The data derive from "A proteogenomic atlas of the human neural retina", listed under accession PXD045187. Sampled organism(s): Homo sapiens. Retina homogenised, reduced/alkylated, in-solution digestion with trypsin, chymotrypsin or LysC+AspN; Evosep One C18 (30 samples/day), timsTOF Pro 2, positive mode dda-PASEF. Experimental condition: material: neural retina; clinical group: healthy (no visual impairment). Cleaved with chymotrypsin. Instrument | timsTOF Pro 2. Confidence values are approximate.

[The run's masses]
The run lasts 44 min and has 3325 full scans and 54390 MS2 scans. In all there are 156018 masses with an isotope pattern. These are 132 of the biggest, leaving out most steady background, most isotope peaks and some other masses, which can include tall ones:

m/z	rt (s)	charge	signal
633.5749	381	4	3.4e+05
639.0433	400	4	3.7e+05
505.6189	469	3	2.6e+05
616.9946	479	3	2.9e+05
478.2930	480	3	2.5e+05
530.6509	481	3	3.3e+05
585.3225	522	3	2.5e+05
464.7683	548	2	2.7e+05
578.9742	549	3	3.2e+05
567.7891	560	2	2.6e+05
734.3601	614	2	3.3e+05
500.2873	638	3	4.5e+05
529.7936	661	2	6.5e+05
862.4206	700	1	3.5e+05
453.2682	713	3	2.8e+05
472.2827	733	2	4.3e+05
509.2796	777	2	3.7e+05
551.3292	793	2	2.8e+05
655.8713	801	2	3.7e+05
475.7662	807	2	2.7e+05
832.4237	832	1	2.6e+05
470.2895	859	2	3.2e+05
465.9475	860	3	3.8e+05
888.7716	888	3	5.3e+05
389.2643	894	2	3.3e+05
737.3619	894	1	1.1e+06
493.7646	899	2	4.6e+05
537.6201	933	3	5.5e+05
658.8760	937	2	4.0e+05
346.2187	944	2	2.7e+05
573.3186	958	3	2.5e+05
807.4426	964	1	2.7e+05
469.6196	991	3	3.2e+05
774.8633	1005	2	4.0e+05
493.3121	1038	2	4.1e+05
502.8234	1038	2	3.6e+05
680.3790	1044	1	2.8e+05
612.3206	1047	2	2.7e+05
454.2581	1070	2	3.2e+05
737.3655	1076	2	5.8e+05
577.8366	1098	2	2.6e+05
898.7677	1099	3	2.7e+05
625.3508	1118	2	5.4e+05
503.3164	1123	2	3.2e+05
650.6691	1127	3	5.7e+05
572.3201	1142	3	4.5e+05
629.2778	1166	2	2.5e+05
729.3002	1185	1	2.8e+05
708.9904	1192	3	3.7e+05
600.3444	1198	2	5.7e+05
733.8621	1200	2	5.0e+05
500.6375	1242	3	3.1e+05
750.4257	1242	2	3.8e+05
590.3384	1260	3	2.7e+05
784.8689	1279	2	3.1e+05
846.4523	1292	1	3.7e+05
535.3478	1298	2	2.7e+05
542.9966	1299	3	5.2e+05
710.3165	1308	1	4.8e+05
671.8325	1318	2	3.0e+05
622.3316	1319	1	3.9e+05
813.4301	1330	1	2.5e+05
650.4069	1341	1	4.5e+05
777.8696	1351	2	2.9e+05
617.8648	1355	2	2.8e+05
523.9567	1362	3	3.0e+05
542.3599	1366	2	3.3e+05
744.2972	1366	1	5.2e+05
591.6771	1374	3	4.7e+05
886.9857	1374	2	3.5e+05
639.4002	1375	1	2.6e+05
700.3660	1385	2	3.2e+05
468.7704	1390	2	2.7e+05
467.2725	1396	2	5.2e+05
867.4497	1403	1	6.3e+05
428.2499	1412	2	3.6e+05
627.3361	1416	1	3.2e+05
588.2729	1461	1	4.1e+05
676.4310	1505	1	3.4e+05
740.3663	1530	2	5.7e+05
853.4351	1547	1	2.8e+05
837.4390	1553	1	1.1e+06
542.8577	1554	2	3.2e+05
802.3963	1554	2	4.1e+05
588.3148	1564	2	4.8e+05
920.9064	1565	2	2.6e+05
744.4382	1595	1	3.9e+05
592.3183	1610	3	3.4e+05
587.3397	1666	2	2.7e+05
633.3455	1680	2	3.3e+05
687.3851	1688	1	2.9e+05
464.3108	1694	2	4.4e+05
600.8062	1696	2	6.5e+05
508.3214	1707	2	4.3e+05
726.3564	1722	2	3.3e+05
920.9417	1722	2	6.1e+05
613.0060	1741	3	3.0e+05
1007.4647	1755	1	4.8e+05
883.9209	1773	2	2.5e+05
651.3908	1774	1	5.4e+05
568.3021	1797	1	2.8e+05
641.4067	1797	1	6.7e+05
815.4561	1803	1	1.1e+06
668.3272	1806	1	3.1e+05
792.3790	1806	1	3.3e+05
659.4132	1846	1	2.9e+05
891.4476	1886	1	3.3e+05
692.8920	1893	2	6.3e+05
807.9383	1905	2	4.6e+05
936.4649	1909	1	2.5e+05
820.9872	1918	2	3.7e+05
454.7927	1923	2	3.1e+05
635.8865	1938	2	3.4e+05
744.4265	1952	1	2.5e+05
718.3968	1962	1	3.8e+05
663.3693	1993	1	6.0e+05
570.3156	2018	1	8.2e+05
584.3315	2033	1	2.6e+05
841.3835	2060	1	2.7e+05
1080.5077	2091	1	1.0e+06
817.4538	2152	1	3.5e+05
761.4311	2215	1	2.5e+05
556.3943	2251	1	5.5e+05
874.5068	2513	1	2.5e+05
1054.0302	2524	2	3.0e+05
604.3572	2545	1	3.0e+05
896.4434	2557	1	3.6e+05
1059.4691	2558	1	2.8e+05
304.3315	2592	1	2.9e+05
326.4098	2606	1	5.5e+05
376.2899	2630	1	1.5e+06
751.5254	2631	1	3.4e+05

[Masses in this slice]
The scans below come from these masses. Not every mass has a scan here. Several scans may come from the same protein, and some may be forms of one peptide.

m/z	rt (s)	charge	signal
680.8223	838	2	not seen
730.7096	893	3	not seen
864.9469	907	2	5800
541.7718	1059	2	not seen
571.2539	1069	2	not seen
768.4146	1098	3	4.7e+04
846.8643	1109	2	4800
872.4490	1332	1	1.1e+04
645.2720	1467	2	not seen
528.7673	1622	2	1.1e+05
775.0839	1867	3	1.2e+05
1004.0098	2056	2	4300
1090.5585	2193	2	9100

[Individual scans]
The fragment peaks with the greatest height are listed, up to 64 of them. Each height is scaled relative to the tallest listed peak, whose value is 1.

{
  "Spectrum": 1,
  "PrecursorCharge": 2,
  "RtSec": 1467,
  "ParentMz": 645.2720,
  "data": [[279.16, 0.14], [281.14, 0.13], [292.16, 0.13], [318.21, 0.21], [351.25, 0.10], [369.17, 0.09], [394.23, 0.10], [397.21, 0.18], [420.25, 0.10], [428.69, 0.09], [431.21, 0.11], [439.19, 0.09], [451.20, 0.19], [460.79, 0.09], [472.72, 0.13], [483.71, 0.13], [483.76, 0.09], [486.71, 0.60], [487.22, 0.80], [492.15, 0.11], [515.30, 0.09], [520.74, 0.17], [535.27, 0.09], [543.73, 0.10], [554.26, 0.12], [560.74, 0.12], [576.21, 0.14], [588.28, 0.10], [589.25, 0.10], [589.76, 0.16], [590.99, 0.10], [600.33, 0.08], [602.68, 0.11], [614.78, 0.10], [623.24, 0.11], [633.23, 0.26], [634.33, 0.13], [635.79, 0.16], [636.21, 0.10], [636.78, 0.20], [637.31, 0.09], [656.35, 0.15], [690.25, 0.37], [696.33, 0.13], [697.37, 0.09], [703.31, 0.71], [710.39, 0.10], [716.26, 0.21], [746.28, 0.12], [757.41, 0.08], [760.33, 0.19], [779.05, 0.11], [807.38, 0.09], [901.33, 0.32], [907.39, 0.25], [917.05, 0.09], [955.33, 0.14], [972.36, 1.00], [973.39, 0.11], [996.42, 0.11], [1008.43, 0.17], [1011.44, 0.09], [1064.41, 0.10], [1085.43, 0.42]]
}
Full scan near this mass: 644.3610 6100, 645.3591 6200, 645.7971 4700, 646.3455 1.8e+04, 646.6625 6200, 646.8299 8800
Annotation:
588.28 → b6
703.31 → b7
760.33 → b8
Potential peptides:
- RSAGTDDGFTDF selected as M+1 | 0.90
Source protein: Synergin gamma (SYNRG, Q9UMZ2)

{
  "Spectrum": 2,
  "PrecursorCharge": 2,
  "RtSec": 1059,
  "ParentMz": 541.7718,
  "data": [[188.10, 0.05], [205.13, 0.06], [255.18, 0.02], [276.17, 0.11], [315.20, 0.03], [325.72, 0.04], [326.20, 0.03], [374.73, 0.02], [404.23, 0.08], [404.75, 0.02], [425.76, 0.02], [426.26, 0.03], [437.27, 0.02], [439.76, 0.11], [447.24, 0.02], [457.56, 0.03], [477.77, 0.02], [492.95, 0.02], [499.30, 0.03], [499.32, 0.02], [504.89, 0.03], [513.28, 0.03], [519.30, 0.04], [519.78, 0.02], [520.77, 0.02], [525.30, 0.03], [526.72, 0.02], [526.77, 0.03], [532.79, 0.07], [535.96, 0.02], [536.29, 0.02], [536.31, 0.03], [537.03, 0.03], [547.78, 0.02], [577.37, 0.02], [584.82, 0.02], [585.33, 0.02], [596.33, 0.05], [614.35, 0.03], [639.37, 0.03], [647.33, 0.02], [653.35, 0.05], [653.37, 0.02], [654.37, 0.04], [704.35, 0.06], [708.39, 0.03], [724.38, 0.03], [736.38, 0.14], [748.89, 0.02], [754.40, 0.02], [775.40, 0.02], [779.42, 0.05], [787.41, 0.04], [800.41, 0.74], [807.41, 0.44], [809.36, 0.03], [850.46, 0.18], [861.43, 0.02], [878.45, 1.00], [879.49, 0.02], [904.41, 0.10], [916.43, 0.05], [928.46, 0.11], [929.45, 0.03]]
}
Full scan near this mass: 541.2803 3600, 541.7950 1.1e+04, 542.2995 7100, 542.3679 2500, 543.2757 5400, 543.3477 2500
Annotation:
800.41 → y7
928.46 → y8
536.29 → b5
736.38 → b7
807.41 → b8
878.45 → b9
861.43 → b9-NH3
779.42 → a8
850.46 → a9
929.45 → y8 iso1
Potential peptides:
- GPQPRAEAAW | 0.99
Source protein: S-arrestin (SAG, P10523)

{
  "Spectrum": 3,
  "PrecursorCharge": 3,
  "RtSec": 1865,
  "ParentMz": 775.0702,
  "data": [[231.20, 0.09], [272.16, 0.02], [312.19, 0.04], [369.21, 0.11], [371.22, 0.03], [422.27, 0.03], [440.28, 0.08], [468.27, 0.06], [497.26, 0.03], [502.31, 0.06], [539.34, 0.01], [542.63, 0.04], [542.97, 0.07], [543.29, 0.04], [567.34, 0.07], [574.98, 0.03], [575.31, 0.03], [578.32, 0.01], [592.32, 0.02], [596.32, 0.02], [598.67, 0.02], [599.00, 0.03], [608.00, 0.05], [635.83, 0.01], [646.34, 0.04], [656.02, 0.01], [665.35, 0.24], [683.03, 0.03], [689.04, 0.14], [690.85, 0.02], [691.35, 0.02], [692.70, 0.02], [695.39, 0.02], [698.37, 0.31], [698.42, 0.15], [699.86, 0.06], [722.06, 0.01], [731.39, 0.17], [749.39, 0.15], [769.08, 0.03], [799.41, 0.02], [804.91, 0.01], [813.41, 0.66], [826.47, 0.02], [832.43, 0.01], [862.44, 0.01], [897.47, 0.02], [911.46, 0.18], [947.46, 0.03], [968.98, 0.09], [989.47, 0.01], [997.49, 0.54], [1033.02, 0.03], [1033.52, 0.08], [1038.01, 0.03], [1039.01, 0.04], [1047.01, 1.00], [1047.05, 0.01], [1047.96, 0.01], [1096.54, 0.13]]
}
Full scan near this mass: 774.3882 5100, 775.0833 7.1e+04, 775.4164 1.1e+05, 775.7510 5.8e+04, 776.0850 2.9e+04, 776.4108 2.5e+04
Annotation:
698.42 → y7
826.47 → y8
832.43 → b7
947.46 → b8
592.32 → b10++
635.83 → b11++
699.86 → b12++
749.39 → b13++
813.41 → b14++
911.46 → b16++
968.98 → b17++
997.49 → b18++
1047.01 → b19++
1096.54 → b20++
690.85 → b12-H2O++
691.35 → b12-NH3++
804.91 → b14-NH3++
1038.01 → b19-H2O++
769.08 → precursor-H2O+++
Potential peptides:
- LGNRDYIDHVSQVQPVDGVVL | 0.99
Source protein: S-arrestin (SAG, P10523)

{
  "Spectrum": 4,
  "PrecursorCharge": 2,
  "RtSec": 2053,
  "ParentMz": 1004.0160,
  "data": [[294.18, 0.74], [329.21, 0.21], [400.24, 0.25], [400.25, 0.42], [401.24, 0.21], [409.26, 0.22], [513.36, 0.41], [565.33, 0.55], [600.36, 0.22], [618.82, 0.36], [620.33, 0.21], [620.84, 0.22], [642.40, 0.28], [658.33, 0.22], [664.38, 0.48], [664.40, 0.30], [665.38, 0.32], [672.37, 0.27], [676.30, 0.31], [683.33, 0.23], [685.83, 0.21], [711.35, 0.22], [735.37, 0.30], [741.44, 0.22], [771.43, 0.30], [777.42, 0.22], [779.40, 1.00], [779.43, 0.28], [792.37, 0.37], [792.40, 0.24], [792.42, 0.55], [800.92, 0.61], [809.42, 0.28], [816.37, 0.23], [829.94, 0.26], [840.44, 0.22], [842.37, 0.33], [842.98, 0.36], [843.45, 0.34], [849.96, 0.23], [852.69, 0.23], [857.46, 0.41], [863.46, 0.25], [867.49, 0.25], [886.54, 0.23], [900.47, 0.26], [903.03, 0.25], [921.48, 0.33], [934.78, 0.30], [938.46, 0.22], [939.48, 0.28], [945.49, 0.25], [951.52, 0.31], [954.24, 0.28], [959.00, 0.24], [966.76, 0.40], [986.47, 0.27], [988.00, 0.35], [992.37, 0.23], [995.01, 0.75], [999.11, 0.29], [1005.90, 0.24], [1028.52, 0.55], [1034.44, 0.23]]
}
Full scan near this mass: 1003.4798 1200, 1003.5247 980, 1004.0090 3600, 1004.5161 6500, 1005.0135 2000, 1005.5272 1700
Annotation:
664.38 → y6
779.40 → y7
329.21 → b3
400.25 → b4
642.40 → b6
771.43 → b7
900.47 → b8
1028.52 → b9
800.92 → b15++
857.46 → b16++
921.48 → b17++
938.46 → y17-H2O++
792.40 → b15-NH3++
995.01 → precursor-H2O++
Potential peptides:
- ISKALEEEQSLDVGTIQF | 0.99
Source protein: Interphotoreceptor matrix proteoglycan 1 (IMPG1, Q17R60)

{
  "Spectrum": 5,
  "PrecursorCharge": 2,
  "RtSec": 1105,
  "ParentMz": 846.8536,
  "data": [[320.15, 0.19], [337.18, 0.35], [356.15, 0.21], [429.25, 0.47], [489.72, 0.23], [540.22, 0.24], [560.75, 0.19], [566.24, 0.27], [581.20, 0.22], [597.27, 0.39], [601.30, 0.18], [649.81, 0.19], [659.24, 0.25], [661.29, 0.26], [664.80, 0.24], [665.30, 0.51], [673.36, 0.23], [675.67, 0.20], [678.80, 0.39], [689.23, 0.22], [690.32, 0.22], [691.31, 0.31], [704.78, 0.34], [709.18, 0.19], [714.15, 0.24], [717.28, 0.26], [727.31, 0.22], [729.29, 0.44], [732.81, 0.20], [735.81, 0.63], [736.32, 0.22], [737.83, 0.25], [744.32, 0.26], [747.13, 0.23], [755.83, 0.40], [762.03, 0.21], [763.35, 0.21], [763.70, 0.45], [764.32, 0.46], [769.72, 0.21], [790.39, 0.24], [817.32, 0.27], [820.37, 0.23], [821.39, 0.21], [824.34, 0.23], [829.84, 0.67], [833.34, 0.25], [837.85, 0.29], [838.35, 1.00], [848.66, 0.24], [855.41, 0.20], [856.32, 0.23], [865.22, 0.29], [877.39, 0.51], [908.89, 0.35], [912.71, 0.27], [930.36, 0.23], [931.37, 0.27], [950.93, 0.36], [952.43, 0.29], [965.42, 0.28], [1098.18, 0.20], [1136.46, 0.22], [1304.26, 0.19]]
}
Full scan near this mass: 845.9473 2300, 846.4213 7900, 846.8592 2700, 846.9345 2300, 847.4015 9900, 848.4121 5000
Annotation:
729.29 → y7
930.36 → y10
763.35 → b9
820.37 → b10
877.39 → b11
1136.46 → b14
597.27 → b15++
678.80 → b16++
735.81 → b17++
764.32 → b18++
540.22 → y5-NH3
856.32 → y9-NH3
737.83 → y16-NH3++
727.31 → b17-NH3++
755.83 → b18-NH3++
837.85 → precursor-H2O++
838.35 → precursor-NH3++
736.32 → b17++ iso1
931.37 → y10 iso1
Potential peptides:
- GGSR[+14.0157]GGGGYGGSGDGYNGF | 0.75
Source protein: Heterogeneous nuclear ribonucleoprotein A1 (HNRNPA1, P09651) (or a close relative), if the peptide is right

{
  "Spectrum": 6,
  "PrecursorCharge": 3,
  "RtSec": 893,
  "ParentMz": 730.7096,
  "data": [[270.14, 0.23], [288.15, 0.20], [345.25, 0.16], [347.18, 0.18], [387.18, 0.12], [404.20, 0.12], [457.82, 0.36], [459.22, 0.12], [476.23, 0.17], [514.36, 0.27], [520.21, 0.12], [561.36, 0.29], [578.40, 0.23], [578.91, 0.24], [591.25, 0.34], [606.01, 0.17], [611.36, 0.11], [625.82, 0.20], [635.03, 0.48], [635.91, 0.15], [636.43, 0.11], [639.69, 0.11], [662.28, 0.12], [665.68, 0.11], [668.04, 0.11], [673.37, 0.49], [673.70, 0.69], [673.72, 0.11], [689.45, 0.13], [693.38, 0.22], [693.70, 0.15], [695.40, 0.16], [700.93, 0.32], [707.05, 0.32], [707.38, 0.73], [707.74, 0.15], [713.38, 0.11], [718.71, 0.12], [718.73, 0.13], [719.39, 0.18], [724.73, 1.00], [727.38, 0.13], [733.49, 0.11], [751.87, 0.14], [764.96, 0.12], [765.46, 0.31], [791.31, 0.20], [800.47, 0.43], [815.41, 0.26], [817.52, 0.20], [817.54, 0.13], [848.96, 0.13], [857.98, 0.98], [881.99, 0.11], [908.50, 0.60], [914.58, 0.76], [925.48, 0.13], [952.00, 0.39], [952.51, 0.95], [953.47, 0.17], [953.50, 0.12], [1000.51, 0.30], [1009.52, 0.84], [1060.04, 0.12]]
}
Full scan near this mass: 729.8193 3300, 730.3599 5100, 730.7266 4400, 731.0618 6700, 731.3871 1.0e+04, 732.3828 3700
Annotation:
561.36 → y5
689.45 → y6
817.52 → y7
914.58 → y8
578.40 → y10++
635.91 → y11++
764.96 → y13++
800.47 → y14++
857.98 → y15++
908.50 → y16++
1009.52 → y18++
1060.04 → y19++
591.25 → b6
662.28 → b7
791.31 → b8
815.41 → b15++
952.00 → b18++
848.96 → y15-H2O++
1000.51 → y18-H2O++
724.73 → precursor-H2O+++
578.91 → y10++ iso1
Potential peptides:
- ATDSTDAEEDKIPKKSSVRL | 0.99
Source protein: S-arrestin (SAG, P10523)

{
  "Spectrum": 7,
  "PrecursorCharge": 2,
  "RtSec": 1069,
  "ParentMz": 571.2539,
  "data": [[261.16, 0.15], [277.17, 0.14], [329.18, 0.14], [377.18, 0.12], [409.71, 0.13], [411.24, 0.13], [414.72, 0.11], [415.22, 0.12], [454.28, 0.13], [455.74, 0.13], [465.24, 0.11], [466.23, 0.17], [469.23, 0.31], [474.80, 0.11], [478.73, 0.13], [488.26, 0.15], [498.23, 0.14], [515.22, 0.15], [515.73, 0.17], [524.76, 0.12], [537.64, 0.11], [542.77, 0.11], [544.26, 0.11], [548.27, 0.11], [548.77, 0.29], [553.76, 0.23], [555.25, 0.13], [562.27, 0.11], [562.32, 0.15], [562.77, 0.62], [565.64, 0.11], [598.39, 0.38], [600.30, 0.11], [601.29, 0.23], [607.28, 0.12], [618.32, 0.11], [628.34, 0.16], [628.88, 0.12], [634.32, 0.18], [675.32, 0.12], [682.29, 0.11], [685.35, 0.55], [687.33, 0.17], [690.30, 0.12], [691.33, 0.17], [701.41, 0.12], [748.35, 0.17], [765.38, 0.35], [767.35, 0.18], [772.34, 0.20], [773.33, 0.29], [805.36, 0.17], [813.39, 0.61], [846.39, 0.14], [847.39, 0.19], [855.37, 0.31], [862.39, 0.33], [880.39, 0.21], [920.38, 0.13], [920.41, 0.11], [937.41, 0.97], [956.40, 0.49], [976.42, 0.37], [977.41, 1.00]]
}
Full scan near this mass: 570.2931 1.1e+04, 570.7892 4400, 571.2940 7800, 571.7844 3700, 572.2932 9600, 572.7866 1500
Annotation:
765.38 → y8
880.39 → y9
937.41 → y10
634.32 → b6
691.33 → b7
748.35 → b8
805.36 → b9
862.39 → b10
976.42 → b11
920.38 → y10-NH3
562.27 → precursor-H2O++
Potential peptides:
- GFGDSR[+14.0157]GGGGNF | 0.85
Source protein: Heterogeneous nuclear ribonucleoproteins A2/B1 (HNRNPA2B1, P22626)

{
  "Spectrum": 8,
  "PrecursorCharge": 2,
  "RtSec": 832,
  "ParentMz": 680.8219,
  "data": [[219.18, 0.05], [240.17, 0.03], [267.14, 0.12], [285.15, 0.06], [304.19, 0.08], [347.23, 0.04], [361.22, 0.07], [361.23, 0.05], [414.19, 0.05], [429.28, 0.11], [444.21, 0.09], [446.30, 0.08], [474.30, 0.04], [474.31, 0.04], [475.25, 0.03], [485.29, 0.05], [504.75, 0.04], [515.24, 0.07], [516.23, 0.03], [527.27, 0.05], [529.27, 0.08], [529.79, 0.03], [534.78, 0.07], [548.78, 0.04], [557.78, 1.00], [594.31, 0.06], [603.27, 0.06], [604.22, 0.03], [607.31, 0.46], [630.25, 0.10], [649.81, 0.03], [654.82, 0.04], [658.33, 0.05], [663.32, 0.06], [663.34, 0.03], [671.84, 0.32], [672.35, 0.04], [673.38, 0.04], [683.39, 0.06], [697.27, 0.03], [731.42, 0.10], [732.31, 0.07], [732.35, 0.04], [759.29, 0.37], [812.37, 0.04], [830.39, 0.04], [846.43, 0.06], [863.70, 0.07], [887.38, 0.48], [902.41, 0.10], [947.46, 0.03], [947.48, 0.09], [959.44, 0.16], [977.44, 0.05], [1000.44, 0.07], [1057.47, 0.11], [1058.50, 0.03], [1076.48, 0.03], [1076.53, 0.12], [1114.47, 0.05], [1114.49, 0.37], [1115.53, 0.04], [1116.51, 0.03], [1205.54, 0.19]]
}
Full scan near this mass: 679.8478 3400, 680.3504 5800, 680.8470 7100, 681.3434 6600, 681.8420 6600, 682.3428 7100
Annotation:
630.25 → y5
759.29 → y6
887.38 → y7
1000.44 → y8
1057.47 → y9
1114.49 → y10
607.31 → y11++
731.42 → b7
846.43 → b8
947.48 → b9
1076.53 → b10
1205.54 → b11
603.27 → b11++
1058.50 → b10-H2O
671.84 → precursor-H2O++
672.35 → precursor-H2O++ iso1
Potential peptides:
- FVGGIKEDTEEH | 0.99
Source protein: Heterogeneous nuclear ribonucleoproteins A2/B1 (HNRNPA2B1, P22626) (or a close relative)

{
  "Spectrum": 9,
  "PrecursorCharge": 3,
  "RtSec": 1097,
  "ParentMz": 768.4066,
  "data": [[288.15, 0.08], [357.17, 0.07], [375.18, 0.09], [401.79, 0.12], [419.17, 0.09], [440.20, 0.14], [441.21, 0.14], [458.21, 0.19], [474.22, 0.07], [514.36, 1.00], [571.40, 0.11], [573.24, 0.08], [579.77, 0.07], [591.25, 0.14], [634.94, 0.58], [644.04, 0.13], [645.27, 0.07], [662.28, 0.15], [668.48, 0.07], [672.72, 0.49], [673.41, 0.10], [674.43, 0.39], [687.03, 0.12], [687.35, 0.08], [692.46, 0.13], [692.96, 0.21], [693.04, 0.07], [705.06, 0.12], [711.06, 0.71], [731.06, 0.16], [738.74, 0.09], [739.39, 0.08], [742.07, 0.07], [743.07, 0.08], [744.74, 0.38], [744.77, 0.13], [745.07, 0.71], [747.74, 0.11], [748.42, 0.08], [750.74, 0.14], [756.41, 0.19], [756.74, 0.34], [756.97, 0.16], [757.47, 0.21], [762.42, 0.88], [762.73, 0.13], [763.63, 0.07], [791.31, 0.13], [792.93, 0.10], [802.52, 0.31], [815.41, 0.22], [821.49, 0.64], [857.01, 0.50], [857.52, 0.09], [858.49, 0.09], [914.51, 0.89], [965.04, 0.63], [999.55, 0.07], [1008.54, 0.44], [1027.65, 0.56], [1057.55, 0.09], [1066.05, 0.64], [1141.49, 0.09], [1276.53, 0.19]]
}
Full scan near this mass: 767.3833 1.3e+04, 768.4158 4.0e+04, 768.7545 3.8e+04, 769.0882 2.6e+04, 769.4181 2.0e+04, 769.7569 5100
Against scan 6, this peptide measures about 113.09 Da heavier. Recurring here: scan 6's b6, b7, b8 and b15++. Moved by the same mass, divided by the ion's charge: scan 6's y6 to 802.52 (y7 here), y8 to 1027.65 (y9 here), y10++ to 634.94 (y11++ here), y11++ to 692.46 (y12++ here), y13++ to 821.49 (y14++ here).
Annotation:
674.43 → y6
802.52 → y7
1027.65 → y9
514.36 → y9++
634.94 → y11++
692.46 → y12++
756.97 → y13++
821.49 → y14++
857.01 → y15++
914.51 → y16++
965.04 → y17++
1008.54 → y18++
1066.05 → y19++
711.06 → y19+++
744.74 → y20+++
591.25 → b6
662.28 → b7
791.31 → b8
1276.53 → b12
815.41 → b15++
999.55 → y18-H2O++
1057.55 → y19-NH3++
573.24 → b11-H2O++
762.42 → precursor-H2O+++
762.73 → precursor-NH3+++
692.96 → y12++ iso1
745.07 → y20+++ iso1
757.47 → y13++ iso1
857.52 → y15++ iso1
Potential peptides:
- ATDSTDAEEDKIPKKSSVRLL | 0.99
Source protein: S-arrestin (SAG, P10523)

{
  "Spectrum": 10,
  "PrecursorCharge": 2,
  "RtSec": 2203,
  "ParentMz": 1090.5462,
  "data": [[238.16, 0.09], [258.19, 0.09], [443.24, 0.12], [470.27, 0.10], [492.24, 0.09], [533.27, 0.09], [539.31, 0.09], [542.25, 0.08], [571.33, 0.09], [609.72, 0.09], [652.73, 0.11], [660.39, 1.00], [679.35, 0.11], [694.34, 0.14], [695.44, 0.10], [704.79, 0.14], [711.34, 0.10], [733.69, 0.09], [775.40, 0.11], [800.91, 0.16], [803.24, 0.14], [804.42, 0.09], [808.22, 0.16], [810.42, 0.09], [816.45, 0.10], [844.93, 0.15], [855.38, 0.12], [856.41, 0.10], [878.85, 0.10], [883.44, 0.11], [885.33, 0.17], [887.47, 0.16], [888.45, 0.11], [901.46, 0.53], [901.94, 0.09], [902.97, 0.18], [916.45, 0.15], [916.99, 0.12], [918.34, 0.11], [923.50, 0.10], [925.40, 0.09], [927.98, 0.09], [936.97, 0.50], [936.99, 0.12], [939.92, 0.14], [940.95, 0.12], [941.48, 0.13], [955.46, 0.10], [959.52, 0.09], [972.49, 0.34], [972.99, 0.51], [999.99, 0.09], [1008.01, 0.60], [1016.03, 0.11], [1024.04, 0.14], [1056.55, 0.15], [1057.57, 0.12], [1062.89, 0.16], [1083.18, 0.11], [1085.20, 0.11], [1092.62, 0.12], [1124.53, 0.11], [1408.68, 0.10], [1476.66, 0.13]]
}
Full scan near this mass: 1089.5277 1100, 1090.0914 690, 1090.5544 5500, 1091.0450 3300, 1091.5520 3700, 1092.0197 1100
Annotation:
775.40 → y8
959.52 → y10
1056.55 → y11
1124.53 → b11
844.93 → b17++
901.46 → b18++
936.97 → b19++
972.49 → b20++
1008.01 → b21++
941.48 → y10-H2O
694.34 → b14-H2O++
927.98 → b19-H2O++
972.99 → b20++ iso1
Potential peptides:
- TRPDLPSGDGQPALDPAIAAAF | 0.90
Source protein: Polypyrimidine tract-binding protein 2 (PTBP2, Q9UKA9)

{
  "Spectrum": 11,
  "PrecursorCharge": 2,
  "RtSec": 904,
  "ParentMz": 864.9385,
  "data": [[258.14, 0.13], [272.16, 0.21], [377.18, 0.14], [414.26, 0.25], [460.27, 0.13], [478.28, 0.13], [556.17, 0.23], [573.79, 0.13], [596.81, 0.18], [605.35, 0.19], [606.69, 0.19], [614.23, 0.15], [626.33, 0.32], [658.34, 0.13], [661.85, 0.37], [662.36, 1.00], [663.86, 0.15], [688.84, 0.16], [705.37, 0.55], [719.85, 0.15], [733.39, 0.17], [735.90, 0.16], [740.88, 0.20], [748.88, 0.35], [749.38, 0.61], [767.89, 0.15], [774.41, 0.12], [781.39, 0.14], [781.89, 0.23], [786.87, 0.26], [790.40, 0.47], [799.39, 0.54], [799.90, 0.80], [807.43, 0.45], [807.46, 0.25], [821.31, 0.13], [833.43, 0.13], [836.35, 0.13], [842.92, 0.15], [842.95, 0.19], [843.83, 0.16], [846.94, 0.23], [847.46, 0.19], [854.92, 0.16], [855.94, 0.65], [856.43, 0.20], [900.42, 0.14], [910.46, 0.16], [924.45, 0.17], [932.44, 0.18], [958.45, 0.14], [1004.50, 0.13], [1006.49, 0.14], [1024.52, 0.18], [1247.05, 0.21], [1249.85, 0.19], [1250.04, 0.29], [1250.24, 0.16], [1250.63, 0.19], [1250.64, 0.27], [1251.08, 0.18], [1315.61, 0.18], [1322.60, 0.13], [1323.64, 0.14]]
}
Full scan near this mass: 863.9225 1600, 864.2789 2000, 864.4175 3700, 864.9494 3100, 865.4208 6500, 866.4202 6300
Annotation:
705.37 → y7
1315.61 → y12
658.34 → y12++
807.43 → y15++
1024.52 → b9
626.33 → b11++
661.85 → b12++
748.88 → b14++
799.39 → b15++
662.36 → b6-NH3
1006.49 → b9-H2O
790.40 → b15-H2O++
855.94 → precursor-H2O++
856.43 → precursor-NH3++
749.38 → b14++ iso1
799.90 → b15++ iso1
Potential peptides:
- DGKIKHEDTNLASSTI | 0.70
- DGKLKHEDTNLASSTI | 0.10
- DGKLKHEDTNLASSTL | 0.05
Source protein: S-arrestin (SAG, P10523) (or a close relative)

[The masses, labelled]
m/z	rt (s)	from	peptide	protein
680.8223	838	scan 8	FVGGIKEDTEEH	HNRNPA2B1 (or a close relative)
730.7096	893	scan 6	ATDSTDAEEDKIPKKSSVRL	SAG
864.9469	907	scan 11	DGKIKHEDTNLASSTI (I or L uncertain)	SAG (or a close relative)
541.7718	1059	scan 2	GPQPRAEAAW	SAG
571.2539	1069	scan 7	GFGDSR[+14.0157]GGGGNF	HNRNPA2B1
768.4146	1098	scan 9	ATDSTDAEEDKIPKKSSVRLL	SAG
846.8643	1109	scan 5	GGSR[+14.0157]GGGGYGGSGDGYNGF (uncertain)	HNRNPA1 (or a close relative), if the peptide is right
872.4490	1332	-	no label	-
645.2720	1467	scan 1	RSAGTDDGFTDF selected as M+1	SYNRG
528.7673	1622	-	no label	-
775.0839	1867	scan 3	LGNRDYIDHVSQVQPVDGVVL	SAG
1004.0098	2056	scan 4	ISKALEEEQSLDVGTIQF	IMPG1
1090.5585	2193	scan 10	TRPDLPSGDGQPALDPAIAAAF	PTBP2

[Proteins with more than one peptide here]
- Scans 2, 3, 6, 9 and 11: 5 peptides of S-arrestin (SAG, P10523). These scans cover residues 30-50, 157-177, 189-198 and 300-315 of its 405 residues. 1 of the peptides could also come from a close relative.
- Scans 7 and 8: 2 peptides of Heterogeneous nuclear ribonucleoproteins A2/B1 (HNRNPA2B1, P22626). These scans cover residues 115-126 and 208-219 of its 353 residues. 1 of the peptides could also come from a close relative.